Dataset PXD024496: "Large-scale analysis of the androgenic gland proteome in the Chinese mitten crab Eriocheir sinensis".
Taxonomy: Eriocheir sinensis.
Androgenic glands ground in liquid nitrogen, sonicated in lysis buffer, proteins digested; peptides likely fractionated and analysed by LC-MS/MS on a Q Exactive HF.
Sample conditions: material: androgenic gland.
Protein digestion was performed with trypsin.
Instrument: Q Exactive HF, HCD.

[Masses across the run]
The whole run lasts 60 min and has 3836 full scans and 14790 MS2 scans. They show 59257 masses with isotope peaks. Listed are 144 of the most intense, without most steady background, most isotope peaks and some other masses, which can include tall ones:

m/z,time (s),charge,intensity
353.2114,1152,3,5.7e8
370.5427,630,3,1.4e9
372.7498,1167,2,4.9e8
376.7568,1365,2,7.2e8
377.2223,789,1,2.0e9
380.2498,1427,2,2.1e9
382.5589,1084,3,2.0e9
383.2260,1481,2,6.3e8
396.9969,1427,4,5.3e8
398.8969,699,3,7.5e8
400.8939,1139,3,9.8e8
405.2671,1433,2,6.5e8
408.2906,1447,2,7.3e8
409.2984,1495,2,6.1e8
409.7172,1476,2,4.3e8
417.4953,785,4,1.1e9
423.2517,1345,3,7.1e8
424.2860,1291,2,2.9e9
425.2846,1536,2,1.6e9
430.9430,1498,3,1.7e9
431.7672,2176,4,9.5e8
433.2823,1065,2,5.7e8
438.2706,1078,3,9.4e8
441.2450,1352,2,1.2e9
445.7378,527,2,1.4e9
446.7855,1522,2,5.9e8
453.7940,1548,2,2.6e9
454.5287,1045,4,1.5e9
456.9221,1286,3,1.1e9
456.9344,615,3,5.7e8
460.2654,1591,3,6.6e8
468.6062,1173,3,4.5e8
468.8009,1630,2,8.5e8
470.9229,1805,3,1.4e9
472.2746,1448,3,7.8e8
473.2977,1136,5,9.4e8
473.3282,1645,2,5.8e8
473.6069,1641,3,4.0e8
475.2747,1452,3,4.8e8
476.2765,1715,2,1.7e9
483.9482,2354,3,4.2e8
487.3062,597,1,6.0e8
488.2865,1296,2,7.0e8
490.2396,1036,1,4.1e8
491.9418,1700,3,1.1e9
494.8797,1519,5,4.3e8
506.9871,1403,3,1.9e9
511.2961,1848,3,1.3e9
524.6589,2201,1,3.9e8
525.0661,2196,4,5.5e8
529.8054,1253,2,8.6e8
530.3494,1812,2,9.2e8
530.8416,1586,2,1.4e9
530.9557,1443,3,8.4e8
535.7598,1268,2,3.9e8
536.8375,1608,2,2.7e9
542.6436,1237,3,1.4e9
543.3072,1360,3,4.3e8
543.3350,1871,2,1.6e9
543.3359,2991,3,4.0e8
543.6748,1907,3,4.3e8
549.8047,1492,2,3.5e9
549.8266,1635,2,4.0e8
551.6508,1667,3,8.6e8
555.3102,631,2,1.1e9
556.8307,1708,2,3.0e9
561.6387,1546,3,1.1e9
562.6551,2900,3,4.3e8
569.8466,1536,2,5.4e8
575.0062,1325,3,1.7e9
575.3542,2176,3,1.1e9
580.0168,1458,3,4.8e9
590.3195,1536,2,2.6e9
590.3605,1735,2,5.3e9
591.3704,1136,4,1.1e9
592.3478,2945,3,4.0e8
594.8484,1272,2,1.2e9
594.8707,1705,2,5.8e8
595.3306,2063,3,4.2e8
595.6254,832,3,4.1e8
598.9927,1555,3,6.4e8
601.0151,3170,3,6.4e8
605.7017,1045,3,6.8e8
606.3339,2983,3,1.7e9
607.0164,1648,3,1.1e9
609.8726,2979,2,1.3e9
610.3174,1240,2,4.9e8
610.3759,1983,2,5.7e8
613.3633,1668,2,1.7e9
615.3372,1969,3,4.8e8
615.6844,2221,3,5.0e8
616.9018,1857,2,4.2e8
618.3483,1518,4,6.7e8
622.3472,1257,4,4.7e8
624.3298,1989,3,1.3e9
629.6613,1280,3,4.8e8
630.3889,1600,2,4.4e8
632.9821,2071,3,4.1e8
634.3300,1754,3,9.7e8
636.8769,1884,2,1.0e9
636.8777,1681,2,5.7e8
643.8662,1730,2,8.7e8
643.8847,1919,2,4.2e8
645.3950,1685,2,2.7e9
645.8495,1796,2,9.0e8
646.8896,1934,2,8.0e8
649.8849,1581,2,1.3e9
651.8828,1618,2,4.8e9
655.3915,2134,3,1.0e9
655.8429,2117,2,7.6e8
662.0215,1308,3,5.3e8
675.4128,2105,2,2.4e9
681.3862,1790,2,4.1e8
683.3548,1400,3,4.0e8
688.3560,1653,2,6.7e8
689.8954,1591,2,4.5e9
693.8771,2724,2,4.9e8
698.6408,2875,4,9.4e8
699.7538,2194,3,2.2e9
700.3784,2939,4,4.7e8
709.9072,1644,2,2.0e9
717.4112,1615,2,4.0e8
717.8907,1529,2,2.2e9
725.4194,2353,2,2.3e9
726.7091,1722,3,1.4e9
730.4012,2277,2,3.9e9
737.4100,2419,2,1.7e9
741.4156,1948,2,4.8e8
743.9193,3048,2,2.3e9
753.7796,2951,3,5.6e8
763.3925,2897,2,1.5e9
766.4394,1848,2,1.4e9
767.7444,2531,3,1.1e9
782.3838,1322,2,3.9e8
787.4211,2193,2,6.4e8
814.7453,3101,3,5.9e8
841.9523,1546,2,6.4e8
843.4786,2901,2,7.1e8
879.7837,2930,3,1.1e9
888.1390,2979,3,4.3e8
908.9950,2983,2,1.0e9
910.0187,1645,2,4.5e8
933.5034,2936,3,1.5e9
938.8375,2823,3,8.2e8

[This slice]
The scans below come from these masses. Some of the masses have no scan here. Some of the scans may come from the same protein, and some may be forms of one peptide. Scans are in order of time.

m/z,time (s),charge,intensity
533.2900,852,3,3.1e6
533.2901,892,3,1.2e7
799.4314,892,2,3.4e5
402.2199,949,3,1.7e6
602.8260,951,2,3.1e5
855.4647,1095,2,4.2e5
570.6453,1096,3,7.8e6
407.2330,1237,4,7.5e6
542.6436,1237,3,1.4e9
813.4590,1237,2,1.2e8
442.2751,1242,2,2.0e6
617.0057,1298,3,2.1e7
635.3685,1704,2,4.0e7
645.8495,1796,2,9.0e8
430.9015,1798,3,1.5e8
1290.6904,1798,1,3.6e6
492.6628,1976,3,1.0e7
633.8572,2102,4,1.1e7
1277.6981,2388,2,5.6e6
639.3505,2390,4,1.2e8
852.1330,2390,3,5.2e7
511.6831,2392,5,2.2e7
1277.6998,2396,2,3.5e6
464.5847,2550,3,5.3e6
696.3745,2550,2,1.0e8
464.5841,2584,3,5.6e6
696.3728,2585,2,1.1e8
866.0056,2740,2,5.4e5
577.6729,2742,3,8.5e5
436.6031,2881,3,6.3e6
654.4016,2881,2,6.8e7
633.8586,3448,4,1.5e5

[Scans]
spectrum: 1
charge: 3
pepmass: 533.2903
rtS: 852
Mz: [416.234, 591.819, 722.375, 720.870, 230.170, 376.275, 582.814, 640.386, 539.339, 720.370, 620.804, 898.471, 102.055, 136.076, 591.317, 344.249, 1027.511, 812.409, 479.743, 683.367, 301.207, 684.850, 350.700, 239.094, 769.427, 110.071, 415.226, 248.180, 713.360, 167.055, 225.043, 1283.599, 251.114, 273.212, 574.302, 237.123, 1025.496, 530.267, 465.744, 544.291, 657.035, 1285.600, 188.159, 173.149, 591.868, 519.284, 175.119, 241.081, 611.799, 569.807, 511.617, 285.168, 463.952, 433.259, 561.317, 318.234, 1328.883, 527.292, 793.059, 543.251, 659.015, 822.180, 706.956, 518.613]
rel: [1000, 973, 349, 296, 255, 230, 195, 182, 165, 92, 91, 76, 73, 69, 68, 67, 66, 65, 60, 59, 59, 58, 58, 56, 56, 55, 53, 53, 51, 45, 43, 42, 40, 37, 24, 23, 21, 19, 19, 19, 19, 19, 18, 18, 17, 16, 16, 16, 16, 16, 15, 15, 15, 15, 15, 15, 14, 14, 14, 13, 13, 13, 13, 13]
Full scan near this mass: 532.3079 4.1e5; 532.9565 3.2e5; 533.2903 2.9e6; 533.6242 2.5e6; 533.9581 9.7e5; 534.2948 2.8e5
Plausible peptides:
- (tmt)-AN(deam)QREETYK(tmt) | high
Annotated peaks:
b2: 416.234
y7(2+): 591.819
intact tag: 230.170
y1: 376.275
y7-18(2+): 582.814
y3: 640.386
y2: 539.339
y5: 898.471
imm(E): 102.055
imm(Y): 136.076
b5-17: 812.409
b6(2+): 479.743
b4-17: 683.367
b1: 301.207
b4(2+): 350.700
y4: 769.427
b5(2+): 415.226
a1: 273.212
b7(2+): 530.267
b3: 544.291
b8(2+): 611.799
int QR: 285.168
precursor-18(3+): 527.292
int QREE: 543.251

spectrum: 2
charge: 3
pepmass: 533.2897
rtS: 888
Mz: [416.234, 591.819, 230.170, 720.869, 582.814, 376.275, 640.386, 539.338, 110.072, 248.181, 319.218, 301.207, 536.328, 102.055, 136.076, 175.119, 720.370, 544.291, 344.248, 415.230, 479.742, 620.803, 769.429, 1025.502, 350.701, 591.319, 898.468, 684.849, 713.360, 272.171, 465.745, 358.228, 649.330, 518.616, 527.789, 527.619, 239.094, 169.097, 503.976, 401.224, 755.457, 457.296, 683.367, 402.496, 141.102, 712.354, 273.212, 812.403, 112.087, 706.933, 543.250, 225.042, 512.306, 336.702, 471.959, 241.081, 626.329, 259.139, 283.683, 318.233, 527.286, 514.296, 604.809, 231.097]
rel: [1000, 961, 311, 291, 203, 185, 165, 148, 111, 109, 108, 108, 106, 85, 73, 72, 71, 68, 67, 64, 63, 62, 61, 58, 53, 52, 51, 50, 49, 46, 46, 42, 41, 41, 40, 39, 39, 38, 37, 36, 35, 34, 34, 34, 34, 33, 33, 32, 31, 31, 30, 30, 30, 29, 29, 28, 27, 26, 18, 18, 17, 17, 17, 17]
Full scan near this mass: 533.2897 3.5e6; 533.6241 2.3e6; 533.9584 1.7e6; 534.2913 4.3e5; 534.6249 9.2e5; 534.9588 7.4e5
Same precursor as scan 1. Shared peaks include scan 1's b4(2+), b6(2+), y1, y2, y3, y4, y5 and y7(2+).
Plausible peptides:
- (tmt)-AN(deam)QREETYK(tmt) | high
Annotated peaks:
b2: 416.234
y7(2+): 591.819
intact tag: 230.170
y7-18(2+): 582.814
y1: 376.275
y3: 640.386
y2: 539.338
b1: 301.207
imm(E): 102.055
imm(Y): 136.076
b3: 544.291
b6(2+): 479.742
y4: 769.429
b4(2+): 350.701
y5: 898.468
y8(2+): 649.330
y6(2+): 527.789
precursor-17(3+): 527.619
b4-17: 683.367
a1: 273.212
b5-17: 812.403
imm(R-17): 112.087
int QREE: 543.250
precursor-18(3+): 527.286
int ET: 231.097

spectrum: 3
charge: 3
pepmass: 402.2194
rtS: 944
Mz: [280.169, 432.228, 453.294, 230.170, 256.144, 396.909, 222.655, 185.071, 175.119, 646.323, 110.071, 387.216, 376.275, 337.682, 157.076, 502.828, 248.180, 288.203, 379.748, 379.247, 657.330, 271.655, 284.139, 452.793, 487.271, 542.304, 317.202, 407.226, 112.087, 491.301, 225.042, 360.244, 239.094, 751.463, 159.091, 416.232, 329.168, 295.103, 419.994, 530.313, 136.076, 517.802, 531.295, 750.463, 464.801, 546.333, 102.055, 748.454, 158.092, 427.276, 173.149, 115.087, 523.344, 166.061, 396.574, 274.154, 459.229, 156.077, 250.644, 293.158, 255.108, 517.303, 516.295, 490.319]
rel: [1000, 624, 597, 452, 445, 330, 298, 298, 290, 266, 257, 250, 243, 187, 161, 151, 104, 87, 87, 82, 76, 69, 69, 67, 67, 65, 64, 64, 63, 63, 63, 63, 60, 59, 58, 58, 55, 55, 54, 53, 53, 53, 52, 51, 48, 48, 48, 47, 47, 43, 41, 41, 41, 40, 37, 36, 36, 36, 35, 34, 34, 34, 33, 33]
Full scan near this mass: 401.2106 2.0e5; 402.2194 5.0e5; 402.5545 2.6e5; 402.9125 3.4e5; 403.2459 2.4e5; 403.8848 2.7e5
Plausible peptides:
- (tmt)-SDVN(deam)DRLR | high
Annotated peaks:
y4(2+): 280.169
b2: 432.228
intact tag: 230.170
y3(2+): 222.655
y1: 175.119
b4: 646.323
y6(2+): 387.216
y5(2+): 337.682
y2: 288.203
y5-17: 657.330
y4-17(2+): 271.655
y4-17: 542.304
b1: 317.202
imm(R-17): 112.087
y5-17(2+): 329.168
b3: 531.295
y1-17: 158.092
y3-17: 427.276
b6(2+): 459.229

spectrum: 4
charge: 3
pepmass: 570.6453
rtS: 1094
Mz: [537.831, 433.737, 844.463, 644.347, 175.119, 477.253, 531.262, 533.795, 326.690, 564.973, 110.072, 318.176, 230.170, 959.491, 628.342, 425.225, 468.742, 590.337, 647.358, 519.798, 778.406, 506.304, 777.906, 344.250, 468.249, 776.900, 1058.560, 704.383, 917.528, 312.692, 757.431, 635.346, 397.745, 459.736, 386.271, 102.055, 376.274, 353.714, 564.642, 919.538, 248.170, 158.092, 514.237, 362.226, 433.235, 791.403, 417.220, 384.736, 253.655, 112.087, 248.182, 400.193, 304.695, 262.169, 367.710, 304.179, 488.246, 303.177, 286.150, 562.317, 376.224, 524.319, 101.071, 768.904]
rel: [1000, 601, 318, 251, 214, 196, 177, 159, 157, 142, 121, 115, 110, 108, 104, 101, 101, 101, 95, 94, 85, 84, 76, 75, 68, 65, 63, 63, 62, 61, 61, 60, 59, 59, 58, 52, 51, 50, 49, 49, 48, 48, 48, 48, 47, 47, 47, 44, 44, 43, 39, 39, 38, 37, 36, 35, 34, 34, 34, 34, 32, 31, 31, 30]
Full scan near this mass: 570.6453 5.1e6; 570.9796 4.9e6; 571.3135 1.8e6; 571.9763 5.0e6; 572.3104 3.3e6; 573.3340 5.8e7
Plausible peptides:
- (tmt)-RHEVDSILNNQR | high
Annotated peaks:
b5(2+): 433.737
y7: 844.463
y5: 644.347
y1: 175.119
b6(2+): 477.253
y4: 531.262
b7(2+): 533.795
b3(2+): 326.690
precursor-17(3+): 564.973
imm(H): 110.072
b3-17(2+): 318.176
intact tag: 230.170
y8: 959.491
b5-17(2+): 425.225
b6-17(2+): 468.742
b8(2+): 590.337
b9(2+): 647.358
b2-17: 506.304
b6-18(2+): 468.249
y9: 1058.560
b10(2+): 704.383
y6: 757.431
b3-17: 635.346
b1: 386.271
imm(E): 102.055
precursor-18(3+): 564.642
y1-17: 158.092
y4-17: 514.237
y3: 417.220
b2-17(2+): 253.655
imm(R-17): 112.087
y3-17: 400.193
b2(2+): 262.169
b4-17(2+): 367.710
y2: 303.177
y2-17: 286.150
b4(2+): 376.224
imm(Q): 101.071

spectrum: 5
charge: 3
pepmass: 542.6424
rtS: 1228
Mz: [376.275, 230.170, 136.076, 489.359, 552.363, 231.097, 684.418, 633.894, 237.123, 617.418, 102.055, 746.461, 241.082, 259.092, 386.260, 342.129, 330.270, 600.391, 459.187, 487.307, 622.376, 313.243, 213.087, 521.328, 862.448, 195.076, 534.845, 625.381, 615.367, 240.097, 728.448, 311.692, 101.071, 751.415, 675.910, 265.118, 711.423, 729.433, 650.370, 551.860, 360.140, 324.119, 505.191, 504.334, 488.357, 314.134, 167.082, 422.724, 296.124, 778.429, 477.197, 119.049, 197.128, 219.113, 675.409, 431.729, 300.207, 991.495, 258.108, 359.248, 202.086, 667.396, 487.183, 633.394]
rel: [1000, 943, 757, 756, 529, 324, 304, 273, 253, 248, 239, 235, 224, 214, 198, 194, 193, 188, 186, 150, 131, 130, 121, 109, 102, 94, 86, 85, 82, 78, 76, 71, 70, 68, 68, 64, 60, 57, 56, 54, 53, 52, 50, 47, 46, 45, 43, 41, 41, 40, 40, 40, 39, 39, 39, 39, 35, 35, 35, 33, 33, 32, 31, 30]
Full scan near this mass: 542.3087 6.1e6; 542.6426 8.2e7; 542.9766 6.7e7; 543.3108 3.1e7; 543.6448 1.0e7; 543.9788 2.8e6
Plausible peptides:
- EETYK(tmt)EQIK(tmt) | high
Annotated peaks:
y1: 376.275
intact tag: 230.170
imm(Y): 136.076
y2: 489.359
y5(2+): 552.363
a2: 231.097
y7(2+): 684.418
y6(2+): 633.894
int TY-28: 237.123
y3: 617.418
a1: 102.055
y4: 746.461
b2-18: 241.082
b2: 259.092
b3-18: 342.129
y3-17: 600.391
int K(tmt)E: 487.307
int TYK(tmt): 622.376
int YK(tmt): 521.328
b5-18: 862.448
y6-17(2+): 625.381
int K(tmt)EQ: 615.367
int EQ-18: 240.097
y4-18: 728.448
imm(Q): 101.071
int ETYK(tmt): 751.415
y7-17(2+): 675.910
int TY: 265.118
y4-17: 729.433
int YK(tmt)E: 650.370
b3: 360.140
b4-18: 505.191
int YK(tmt)EQ: 778.429
y7-18(2+): 675.409
b5-18(2+): 431.729
b6-18: 991.495
int EQ: 258.108
y1-17: 359.248

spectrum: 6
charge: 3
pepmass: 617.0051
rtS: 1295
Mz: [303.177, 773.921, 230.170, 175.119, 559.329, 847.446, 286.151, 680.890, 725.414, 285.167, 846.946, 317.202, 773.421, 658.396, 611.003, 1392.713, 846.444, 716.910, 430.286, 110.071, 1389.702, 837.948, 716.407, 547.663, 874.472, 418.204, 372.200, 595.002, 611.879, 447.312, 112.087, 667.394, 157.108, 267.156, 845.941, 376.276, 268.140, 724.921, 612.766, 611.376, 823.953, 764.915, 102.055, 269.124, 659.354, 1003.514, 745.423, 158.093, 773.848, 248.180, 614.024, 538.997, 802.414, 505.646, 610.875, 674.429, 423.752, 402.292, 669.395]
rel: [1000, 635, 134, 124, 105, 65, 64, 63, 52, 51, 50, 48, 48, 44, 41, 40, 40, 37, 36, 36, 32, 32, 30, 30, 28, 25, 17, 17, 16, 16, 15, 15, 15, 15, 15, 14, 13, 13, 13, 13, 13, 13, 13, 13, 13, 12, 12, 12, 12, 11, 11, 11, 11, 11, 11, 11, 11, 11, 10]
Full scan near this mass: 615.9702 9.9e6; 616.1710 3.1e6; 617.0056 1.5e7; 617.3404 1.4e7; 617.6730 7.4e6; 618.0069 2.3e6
Plausible peptides:
- (tmt)-SLEVSEEK(tmt)AN(deam)QR | high
Annotated peaks:
y2: 303.177
b10(2+): 773.921
intact tag: 230.170
y1: 175.119
b3: 559.329
y2-17: 286.151
b8(2+): 680.890
y2-18: 285.167
b1: 317.202
b4: 658.396
precursor-18(3+): 611.003
b9(2+)+i: 716.910
b2: 430.286
b11(2+): 837.948
b9(2+): 716.407
b6: 874.472
y3: 418.204
imm(R-17): 112.087
y1-18: 157.108
b10-18(2+): 764.915
imm(E): 102.055
b7: 1003.514
b5: 745.423
y1-17: 158.093
y5(2+): 423.752
a2: 402.292

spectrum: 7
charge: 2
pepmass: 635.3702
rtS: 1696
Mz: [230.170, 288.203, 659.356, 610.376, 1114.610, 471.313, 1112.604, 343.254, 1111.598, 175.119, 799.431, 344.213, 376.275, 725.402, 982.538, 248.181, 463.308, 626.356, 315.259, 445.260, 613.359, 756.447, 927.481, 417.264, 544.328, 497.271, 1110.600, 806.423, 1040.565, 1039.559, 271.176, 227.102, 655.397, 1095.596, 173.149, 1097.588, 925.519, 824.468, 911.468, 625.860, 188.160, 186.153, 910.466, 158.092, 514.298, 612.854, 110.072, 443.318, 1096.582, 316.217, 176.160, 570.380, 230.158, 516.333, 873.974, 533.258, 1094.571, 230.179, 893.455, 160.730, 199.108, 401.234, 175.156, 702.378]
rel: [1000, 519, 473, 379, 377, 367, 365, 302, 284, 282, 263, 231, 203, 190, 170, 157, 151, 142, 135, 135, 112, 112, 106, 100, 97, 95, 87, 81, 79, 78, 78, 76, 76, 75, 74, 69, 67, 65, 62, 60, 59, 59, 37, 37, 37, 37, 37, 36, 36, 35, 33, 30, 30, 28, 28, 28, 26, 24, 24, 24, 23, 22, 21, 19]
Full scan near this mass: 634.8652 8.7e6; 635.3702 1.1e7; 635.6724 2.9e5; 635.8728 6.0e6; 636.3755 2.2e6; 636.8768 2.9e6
Plausible peptides:
- (tmt)-NTVDFSK(tmt) selected as M+1 | high
Annotated peaks:
intact tag: 230.170
b4: 659.356
y3: 610.376
b1: 344.213
y1: 376.275
y4: 725.402
y2: 463.308
precursor-17(2+): 626.356
b2: 445.260
a2: 417.264
b3: 544.328
b5: 806.423
y6: 925.519
y5: 824.468
precursor-18(2+): 625.860
a1: 316.217
a3: 516.333
b6: 893.455

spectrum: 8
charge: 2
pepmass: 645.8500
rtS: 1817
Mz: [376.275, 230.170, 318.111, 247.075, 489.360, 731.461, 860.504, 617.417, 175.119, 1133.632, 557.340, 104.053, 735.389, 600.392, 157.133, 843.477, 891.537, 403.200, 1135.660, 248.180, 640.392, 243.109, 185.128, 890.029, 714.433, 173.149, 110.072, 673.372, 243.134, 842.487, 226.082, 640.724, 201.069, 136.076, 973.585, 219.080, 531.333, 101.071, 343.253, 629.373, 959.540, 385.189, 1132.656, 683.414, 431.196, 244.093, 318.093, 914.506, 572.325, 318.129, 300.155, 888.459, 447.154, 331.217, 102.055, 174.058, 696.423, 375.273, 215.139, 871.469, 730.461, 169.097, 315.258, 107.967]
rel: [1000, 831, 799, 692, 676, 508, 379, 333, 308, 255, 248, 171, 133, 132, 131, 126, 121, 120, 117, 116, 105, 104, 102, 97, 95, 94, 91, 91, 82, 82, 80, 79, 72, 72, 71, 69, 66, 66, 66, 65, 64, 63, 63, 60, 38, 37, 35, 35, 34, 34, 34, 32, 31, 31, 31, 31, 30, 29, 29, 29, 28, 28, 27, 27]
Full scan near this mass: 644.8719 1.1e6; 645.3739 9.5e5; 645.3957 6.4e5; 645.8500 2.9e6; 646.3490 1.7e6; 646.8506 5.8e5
Plausible peptides:
- MDALENQLK(tmt) | high
Annotated peaks:
y1: 376.275
intact tag: 230.170
b3: 318.111
b2: 247.075
y2: 489.360
y4: 731.461
y5: 860.504
y3: 617.417
imm(M): 104.053
y3-17: 600.392
int AL-28: 157.133
y5-17: 843.477
a4: 403.200
int NQ: 243.109
int AL: 185.128
y4-17: 714.433
int LE: 243.134
y5-18: 842.487
int EN-18: 226.082
y6: 973.585
a2: 219.080
imm(Q): 101.071
b4: 431.196
int EN: 244.093
int DAL: 300.155
imm(E): 102.055
int LE-28: 215.139

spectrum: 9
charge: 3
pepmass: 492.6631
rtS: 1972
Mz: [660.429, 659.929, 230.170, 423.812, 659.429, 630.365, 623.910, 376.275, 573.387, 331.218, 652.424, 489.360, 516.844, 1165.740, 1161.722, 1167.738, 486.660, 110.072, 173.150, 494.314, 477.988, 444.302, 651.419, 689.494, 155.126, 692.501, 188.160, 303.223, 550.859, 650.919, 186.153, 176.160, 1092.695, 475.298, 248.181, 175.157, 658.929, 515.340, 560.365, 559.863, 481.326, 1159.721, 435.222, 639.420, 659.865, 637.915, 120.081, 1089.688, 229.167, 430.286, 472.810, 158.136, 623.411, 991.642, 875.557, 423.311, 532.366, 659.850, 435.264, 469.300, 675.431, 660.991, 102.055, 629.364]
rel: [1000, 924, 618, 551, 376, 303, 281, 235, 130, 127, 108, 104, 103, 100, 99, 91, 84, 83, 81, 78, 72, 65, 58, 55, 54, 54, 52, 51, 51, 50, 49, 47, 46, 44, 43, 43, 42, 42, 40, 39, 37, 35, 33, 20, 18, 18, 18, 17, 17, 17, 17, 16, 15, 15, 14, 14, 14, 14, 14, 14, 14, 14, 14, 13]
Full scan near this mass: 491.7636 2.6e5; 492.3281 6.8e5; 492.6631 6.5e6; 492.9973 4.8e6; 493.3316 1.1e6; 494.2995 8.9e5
Plausible peptides:
- (tmt)-TLAN(deam)K(tmt)LK(tmt) | high
Annotated peaks:
intact tag: 230.170
y3(2+): 423.812
b4: 630.365
y1: 376.275
y6(2+): 573.387
b1: 331.218
y2: 489.360
y5(2+): 516.844
precursor-18(3+): 486.660
b5(2+): 494.314
b2: 444.302
a1: 303.223
b6(2+): 550.859
b3: 515.340
y4(2+): 481.326
y4-17(2+): 472.810

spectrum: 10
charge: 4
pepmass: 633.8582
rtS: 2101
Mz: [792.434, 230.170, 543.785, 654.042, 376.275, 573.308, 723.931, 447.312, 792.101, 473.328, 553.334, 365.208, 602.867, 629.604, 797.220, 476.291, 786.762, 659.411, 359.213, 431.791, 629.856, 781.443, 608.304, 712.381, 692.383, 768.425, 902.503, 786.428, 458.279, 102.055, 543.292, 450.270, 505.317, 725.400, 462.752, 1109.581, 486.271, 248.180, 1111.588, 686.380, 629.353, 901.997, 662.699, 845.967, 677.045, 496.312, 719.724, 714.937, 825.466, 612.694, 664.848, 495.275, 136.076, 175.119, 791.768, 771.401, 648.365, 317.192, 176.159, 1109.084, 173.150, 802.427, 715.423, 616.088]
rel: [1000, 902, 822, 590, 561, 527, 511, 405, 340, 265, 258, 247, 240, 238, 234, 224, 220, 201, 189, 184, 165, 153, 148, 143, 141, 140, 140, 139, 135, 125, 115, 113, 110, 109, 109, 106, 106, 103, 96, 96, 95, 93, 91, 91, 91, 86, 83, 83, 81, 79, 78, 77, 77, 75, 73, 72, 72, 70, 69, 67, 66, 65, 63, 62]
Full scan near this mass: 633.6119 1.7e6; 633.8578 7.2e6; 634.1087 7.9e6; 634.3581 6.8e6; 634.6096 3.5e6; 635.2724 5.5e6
Plausible peptides:
- (tmt)-EVDRLEDELVNEK(tmt)EK(tmt) | high
Annotated peaks:
intact tag: 230.170
b7(2+): 543.785
y12(3+): 654.042
y1: 376.275
b3: 573.308
y8(2+): 723.931
y5(2+): 553.334
b4(2+): 365.208
y6(2+): 602.867
precursor-17(4+): 629.604
y7(2+): 659.411
b1: 359.213
y3(2+): 431.791
precursor-17(4+)+i: 629.856
y9(2+): 781.443
b8(2+): 608.304
b4-17: 712.381
y13(3+): 692.383
y11(2+): 902.503
b2: 458.279
imm(E): 102.055
y2: 505.317
y14(3+): 725.400
b6(2+): 486.271
precursor-18(4+): 629.353
y10(2+): 845.967
y4(2+): 496.312
b14(3+): 719.724
b5-17: 825.466
b9(2+): 664.848
b11(2+): 771.401
y8-17(2+): 715.423

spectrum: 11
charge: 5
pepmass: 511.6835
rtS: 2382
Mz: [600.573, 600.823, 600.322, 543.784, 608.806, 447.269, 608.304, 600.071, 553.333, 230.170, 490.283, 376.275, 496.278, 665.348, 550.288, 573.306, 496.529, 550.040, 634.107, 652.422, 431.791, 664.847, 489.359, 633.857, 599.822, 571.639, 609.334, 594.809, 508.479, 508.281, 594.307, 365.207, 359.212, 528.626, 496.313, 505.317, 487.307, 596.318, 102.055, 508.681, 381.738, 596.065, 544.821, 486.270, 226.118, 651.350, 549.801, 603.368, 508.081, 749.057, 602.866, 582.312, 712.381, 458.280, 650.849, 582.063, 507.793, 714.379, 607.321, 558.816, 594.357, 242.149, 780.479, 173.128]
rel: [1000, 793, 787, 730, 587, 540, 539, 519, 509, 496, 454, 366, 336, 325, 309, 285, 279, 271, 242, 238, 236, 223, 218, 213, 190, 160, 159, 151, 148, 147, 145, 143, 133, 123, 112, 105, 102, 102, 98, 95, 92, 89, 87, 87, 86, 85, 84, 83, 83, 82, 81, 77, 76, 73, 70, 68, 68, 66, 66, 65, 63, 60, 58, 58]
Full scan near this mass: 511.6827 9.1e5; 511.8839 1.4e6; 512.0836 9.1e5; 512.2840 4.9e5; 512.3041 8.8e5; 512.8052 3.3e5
Relative to scan 10, the neutral mass is about 21.98 Da heavier. Recurring here: that scan's b4(2+), b6(2+), b7(2+), b8(2+), b9(2+), y1, y2 and y3(2+).
Plausible peptides:
- (tmt)-EVDRLEDELVNEK(tmt)EK(tmt) + a sodium ion in place of a proton (+21.982 Da) (site open) | fairly high
Annotated peaks:
b7(2+): 543.784
b8(2+)+i: 608.806
y7(3+): 447.269
b8(2+): 608.304
intact tag: 230.170
y8(3+): 490.283
y1: 376.275
b9(2+)+i: 665.348
b3: 573.306
y3(2+): 431.791
b9(2+): 664.847
y10(3+): 571.639
y11(3+): 609.334
precursor-17(5+)+i: 508.479
precursor-17(5+): 508.281
b4(2+): 365.207
b1: 359.212
y9(3+): 528.626
y2: 505.317
y2-18: 487.307
imm(E): 102.055
precursor-17(5+)+2i: 508.681
b6(2+): 486.270
precursor-18(5+): 508.081
b4-17: 712.381
b2: 458.280
b10(2+): 714.379

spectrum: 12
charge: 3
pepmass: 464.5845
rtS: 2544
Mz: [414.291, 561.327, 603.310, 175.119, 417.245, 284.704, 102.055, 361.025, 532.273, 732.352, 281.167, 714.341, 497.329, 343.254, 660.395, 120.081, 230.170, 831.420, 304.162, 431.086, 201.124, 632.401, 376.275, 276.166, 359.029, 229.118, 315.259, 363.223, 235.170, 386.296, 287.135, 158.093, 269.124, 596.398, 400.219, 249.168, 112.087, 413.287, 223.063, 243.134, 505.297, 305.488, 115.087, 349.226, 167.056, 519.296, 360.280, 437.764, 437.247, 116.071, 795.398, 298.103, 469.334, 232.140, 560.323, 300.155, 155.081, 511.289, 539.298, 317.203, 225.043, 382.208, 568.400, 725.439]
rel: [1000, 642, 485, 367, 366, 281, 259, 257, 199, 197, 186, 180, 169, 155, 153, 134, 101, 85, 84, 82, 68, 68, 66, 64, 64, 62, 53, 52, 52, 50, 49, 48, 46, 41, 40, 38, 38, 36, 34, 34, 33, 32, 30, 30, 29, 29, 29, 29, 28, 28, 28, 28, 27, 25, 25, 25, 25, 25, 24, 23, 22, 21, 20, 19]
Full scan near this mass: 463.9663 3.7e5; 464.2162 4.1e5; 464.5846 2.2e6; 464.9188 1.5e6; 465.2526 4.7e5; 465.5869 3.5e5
Plausible peptides:
- (tmt)-LAM(ox)VEADLER | high
Annotated peaks:
b2: 414.291
b3: 561.327
y5: 603.310
y1: 175.119
y3: 417.245
imm(E): 102.055
y4: 532.273
y6: 732.352
y6-18: 714.341
b3-64: 497.329
b1: 343.254
b4: 660.395
intact tag: 230.170
y7: 831.420
y2: 304.162
int VE-28: 201.124
a4: 632.401
int VE: 229.118
a1: 315.259
a2: 386.296
y2-17: 287.135
y1-17: 158.093
b4-64: 596.398
y3-17: 400.219
imm(R-17): 112.087
int LE: 243.134
int VEA: 300.155
b5-64: 725.439

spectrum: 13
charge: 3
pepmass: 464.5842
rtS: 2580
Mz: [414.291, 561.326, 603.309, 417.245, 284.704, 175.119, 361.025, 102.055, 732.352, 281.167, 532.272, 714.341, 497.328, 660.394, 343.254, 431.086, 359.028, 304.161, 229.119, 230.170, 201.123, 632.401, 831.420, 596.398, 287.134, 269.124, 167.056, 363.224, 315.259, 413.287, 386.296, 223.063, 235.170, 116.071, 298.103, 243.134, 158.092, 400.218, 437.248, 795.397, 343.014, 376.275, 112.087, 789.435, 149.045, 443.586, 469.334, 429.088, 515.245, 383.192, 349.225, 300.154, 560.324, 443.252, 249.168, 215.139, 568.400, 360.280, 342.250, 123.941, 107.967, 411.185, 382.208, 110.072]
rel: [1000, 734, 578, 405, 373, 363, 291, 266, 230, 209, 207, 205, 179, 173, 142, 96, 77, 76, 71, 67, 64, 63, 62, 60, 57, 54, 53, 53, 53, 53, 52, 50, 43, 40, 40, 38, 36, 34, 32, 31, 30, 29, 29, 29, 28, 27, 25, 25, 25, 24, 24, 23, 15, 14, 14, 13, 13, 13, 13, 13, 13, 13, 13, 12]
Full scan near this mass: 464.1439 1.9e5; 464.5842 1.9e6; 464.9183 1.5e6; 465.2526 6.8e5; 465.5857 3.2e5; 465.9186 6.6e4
The same precursor as scan 12. The peaks in common include that scan's b4, y1, y2, y3, y4, y5, y6 and y7.
Plausible peptides:
- (tmt)-LAM(ox)VEADLER | high
Annotated peaks:
b2: 414.291
b3: 561.326
y5: 603.309
y3: 417.245
y1: 175.119
imm(E): 102.055
y6: 732.352
y4: 532.272
y6-18: 714.341
b3-64: 497.328
b4: 660.394
b1: 343.254
y2: 304.161
int VE: 229.119
intact tag: 230.170
int VE-28: 201.123
a4: 632.401
y7: 831.420
b4-64: 596.398
y2-17: 287.134
a1: 315.259
a2: 386.296
int LE: 243.134
y1-17: 158.092
y3-17: 400.218
imm(R-17): 112.087
b5: 789.435
y4-17: 515.245
int VEA: 300.154
precursor-64(3+): 443.252
int LE-28: 215.139

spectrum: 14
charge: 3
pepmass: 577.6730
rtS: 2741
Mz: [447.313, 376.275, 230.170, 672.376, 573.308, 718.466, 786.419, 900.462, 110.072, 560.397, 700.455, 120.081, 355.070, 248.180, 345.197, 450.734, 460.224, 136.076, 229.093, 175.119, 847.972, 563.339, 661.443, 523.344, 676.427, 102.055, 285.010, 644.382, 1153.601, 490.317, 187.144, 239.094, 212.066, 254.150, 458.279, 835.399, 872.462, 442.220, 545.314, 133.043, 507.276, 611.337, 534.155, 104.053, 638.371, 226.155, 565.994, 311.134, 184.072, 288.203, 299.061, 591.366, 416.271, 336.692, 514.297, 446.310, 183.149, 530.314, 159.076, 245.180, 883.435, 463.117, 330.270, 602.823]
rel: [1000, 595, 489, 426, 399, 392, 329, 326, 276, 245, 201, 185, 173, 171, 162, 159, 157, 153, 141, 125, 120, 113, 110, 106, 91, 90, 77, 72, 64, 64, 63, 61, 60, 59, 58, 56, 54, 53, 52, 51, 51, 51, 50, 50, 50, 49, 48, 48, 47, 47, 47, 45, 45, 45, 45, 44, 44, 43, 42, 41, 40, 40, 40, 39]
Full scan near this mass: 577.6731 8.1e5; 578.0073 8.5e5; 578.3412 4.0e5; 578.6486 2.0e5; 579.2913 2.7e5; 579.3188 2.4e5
Plausible peptides:
- (tmt)-N(deam)DLVNNLGTIAK(tmt) | high
Annotated peaks:
y2: 447.313
y1: 376.275
intact tag: 230.170
b4: 672.376
b3: 573.308
y5: 718.466
b5: 786.419
b6: 900.462
y3: 560.397
y5-18: 700.455
b1: 345.197
b2: 460.224
int NN: 229.093
y4: 661.443
a4: 644.382
b9-18: 1153.601
a6: 872.462
a3: 545.314
int GT: 159.076
b6-17: 883.435

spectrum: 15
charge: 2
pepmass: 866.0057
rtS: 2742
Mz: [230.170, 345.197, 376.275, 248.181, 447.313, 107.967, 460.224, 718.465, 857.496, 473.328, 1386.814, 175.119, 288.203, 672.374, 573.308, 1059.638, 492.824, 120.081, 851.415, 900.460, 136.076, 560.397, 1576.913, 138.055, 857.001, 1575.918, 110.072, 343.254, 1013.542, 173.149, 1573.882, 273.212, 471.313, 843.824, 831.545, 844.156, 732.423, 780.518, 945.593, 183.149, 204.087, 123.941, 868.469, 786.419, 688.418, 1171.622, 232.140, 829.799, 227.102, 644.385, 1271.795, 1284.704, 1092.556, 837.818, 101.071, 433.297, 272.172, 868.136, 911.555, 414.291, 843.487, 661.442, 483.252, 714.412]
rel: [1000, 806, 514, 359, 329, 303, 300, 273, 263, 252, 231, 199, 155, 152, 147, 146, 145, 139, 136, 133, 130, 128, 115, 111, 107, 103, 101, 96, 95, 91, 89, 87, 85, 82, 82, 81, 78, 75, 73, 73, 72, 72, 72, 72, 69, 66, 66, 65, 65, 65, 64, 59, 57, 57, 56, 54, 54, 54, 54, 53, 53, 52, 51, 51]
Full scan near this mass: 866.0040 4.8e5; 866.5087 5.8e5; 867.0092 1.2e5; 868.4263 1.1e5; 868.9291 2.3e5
Same neutral mass as scan 14, in a different charge state and at about the same time. Shared peaks include that scan's b4, b5, b6, y1, y2, y3, y4 and y5.
Plausible peptides:
- (tmt)-N(deam)DLVNNLGTIAK(tmt) | high
Annotated peaks:
intact tag: 230.170
b1: 345.197
y1: 376.275
y2: 447.313
b2: 460.224
y5: 718.465
precursor-17(2+): 857.496
y11: 1386.814
b4: 672.374
b3: 573.308
y8: 1059.638
b6: 900.460
y3: 560.397
precursor-18(2+): 857.001
b7: 1013.542
y6: 831.545
y7: 945.593
b5: 786.419
b9: 1171.622
a4: 644.385
y10: 1271.795
b10: 1284.704
y4: 661.442

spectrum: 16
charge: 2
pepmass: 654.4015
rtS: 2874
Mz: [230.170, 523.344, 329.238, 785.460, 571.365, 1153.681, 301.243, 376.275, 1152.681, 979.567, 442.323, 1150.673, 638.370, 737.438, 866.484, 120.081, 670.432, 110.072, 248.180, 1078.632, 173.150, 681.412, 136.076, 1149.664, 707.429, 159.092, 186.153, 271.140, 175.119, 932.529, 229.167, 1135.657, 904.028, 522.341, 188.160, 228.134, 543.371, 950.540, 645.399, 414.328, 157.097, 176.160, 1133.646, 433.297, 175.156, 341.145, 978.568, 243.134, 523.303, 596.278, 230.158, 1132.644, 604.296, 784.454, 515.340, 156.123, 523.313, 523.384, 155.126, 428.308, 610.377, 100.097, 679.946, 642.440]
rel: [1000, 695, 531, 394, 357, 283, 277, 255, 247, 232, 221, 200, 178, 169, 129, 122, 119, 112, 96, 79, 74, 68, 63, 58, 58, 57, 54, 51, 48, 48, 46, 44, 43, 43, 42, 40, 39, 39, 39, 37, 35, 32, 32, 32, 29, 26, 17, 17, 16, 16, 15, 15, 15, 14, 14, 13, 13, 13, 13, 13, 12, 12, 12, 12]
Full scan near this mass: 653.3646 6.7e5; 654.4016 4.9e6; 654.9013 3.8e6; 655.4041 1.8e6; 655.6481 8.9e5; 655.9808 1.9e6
Plausible peptides:
- (tmt)-VLEVDFK(tmt) | fairly high
Annotated peaks:
intact tag: 230.170
y2: 523.344
b1: 329.238
b5: 785.460
b3: 571.365
a1: 301.243
y1: 376.275
y6: 979.567
b2: 442.323
y3: 638.370
y4: 737.438
y5: 866.484
imm(F): 120.081
b4: 670.432
b6: 932.529
a3: 543.371
precursor-18(2+): 645.399
a2: 414.328
int LE: 243.134
a4: 642.440

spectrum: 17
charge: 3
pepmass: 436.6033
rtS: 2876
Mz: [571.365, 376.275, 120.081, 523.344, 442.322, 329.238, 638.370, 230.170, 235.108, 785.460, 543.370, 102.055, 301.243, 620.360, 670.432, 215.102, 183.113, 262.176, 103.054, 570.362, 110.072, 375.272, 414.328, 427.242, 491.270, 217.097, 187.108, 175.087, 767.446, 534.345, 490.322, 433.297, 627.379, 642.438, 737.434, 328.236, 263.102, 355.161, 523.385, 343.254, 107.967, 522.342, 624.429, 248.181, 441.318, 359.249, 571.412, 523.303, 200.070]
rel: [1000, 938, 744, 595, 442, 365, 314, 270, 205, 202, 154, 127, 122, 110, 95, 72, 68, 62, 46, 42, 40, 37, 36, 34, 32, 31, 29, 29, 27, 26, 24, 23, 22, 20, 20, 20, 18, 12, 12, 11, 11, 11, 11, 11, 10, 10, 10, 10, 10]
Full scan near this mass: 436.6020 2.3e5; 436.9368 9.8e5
Same neutral mass as scan 16, in a different charge state and at about the same time. The peaks in common include scan 16's b2, b3, b4, b5, y1, y2, y3 and y4.
Plausible peptides:
- (tmt)-VLEVDFK(tmt) | high
Annotated peaks:
b3: 571.365
y1: 376.275
imm(F): 120.081
y2: 523.344
b2: 442.322
b1: 329.238
y3: 638.370
intact tag: 230.170
int DF-28: 235.108
b5: 785.460
a3: 543.370
imm(E): 102.055
a1: 301.243
y3-18: 620.360
b4: 670.432
int VD: 215.102
y2(2+): 262.176
a2: 414.328
int VD-28: 187.108
b5-18: 767.446
a4: 642.438
y4: 737.434
int DF: 263.102
y1-17: 359.249

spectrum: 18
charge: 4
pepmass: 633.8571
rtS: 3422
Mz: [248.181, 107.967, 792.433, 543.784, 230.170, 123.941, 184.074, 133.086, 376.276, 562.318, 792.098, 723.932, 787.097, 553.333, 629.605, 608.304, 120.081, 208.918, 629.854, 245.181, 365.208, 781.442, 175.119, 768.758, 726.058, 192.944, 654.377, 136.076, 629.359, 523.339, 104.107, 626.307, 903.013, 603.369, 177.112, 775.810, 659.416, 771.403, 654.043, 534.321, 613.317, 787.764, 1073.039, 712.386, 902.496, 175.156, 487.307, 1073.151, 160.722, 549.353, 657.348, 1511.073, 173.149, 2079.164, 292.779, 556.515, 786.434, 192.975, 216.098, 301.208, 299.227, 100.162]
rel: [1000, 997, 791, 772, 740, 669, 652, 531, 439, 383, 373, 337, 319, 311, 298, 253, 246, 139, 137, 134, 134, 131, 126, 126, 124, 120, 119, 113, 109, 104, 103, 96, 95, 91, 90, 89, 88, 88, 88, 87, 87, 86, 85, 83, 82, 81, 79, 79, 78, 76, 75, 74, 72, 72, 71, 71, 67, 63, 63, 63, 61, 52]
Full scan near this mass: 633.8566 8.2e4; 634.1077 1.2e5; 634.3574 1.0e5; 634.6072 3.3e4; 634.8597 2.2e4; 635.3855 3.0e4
The same precursor as scan 10, but 22 min later. Shared peaks include that scan's b8(2+), b11(2+), y1, y5(2+), y7(2+), y8(2+), y9(2+) and y12(3+).
Plausible peptides:
- (tmt)-EVDRLEDELVNEK(tmt)EK(tmt) | high
Annotated peaks:
b7(2+): 543.784
intact tag: 230.170
y1: 376.276
y8(2+): 723.932
y5(2+): 553.333
precursor-17(4+): 629.605
b8(2+): 608.304
precursor-17(4+)+i: 629.854
b4(2+): 365.208
y9(2+): 781.442
y12(3+)+i: 654.377
precursor-18(4+): 629.359
y7(2+): 659.416
b11(2+): 771.403
y12(3+): 654.043
b4-17: 712.386
y2-18: 487.307

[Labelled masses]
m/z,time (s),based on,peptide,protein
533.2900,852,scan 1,(tmt)-AN(deam)QREETYK(tmt),Tropomyosin (A4URH3)
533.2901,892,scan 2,(tmt)-AN(deam)QREETYK(tmt),Tropomyosin (A4URH3)
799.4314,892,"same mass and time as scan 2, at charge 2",(tmt)-AN(deam)QREETYK(tmt),Tropomyosin (A4URH3)
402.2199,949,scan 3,(tmt)-SDVN(deam)DRLR,protein-glutamine gamma-glutamyltransferase (J9PCH1)
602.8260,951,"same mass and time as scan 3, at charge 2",(tmt)-SDVN(deam)DRLR,protein-glutamine gamma-glutamyltransferase (J9PCH1)
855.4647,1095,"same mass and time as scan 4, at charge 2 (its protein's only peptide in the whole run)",(tmt)-RHEVDSILNNQR,ERGIC-53 (rests on one peptide)
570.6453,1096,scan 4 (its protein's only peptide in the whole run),(tmt)-RHEVDSILNNQR,ERGIC-53 (rests on one peptide)
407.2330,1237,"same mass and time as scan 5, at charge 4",EETYK(tmt)EQIK(tmt),Tropomyosin (A4URH3)
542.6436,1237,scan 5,EETYK(tmt)EQIK(tmt),Tropomyosin (A4URH3)
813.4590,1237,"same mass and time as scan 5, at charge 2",EETYK(tmt)EQIK(tmt),Tropomyosin (A4URH3)
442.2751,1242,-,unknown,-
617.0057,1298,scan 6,(tmt)-SLEVSEEK(tmt)AN(deam)QR,Tropomyosin (A4URH3)
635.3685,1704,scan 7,(tmt)-NTVDFSK(tmt) selected as M+1,HSP90
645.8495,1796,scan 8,MDALENQLK(tmt),Tropomyosin (A4URH3)
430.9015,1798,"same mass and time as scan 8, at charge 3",MDALENQLK(tmt),Tropomyosin (A4URH3)
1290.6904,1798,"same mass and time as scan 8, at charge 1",MDALENQLK(tmt),Tropomyosin (A4URH3)
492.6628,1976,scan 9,(tmt)-TLAN(deam)K(tmt)LK(tmt),Tropomyosin (A4URH3)
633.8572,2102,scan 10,(tmt)-EVDRLEDELVNEK(tmt)EK(tmt),Tropomyosin (A4URH3)
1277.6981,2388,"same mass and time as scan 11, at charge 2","(tmt)-EVDRLEDELVNEK(tmt)EK(tmt) and a sodium ion in place of a proton (+21.982 Da), position not fixed by the fragments",Tropomyosin (A4URH3)
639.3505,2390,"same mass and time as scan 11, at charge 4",(tmt)-EVDRLEDELVNEK(tmt)EK(tmt) + a sodium ion in place of a proton (+21.982 Da) (site open),Tropomyosin (A4URH3)
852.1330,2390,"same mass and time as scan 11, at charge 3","(tmt)-EVDRLEDELVNEK(tmt)EK(tmt) and a sodium ion in place of a proton (+21.982 Da), position not fixed by the fragments",Tropomyosin (A4URH3)
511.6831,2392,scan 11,(tmt)-EVDRLEDELVNEK(tmt)EK(tmt) + a sodium ion in place of a proton (+21.982 Da) (site open),Tropomyosin (A4URH3)
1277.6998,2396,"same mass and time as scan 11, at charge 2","(tmt)-EVDRLEDELVNEK(tmt)EK(tmt) and a sodium ion in place of a proton (+21.982 Da), position not fixed by the fragments",Tropomyosin (A4URH3)
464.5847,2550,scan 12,(tmt)-LAM(ox)VEADLER,Tropomyosin (A4URH3)
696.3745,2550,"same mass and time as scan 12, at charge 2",(tmt)-LAM(ox)VEADLER,Tropomyosin (A4URH3)
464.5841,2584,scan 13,(tmt)-LAM(ox)VEADLER,Tropomyosin (A4URH3)
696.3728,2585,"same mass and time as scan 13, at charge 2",(tmt)-LAM(ox)VEADLER,Tropomyosin (A4URH3)
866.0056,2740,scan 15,(tmt)-N(deam)DLVNNLGTIAK(tmt),HSP90
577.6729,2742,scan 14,(tmt)-N(deam)DLVNNLGTIAK(tmt),HSP90
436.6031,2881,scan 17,(tmt)-VLEVDFK(tmt),protein-glutamine gamma-glutamyltransferase (J9PCH1)
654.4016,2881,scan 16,(tmt)-VLEVDFK(tmt),protein-glutamine gamma-glutamyltransferase (J9PCH1)
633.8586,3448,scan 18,(tmt)-EVDRLEDELVNEK(tmt)EK(tmt),Tropomyosin (A4URH3)

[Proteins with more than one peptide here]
- Scans 1, 2, 5, 6, 8, 9, 10, 11, 12, 13 and 18: 7 peptides of Tropomyosin (A4URH3, Eriocheir sinensis). These scans cover residues 141-149, 169-178, 206-233 and 252-266 of its 284 residues.
- Scans 3, 16 and 17: 2 peptides of protein-glutamine gamma-glutamyltransferase (J9PCH1, Eriocheir sinensis). These scans cover residues 20-27 and 52-58 of its 763 residues.
- Scans 7, 14 and 15: 2 peptides of Heat shock protein 83 (HSP90, A0AAF0YZZ3, Eriocheir sinensis). These scans cover residues 155-166 and 726-732 of its 788 residues.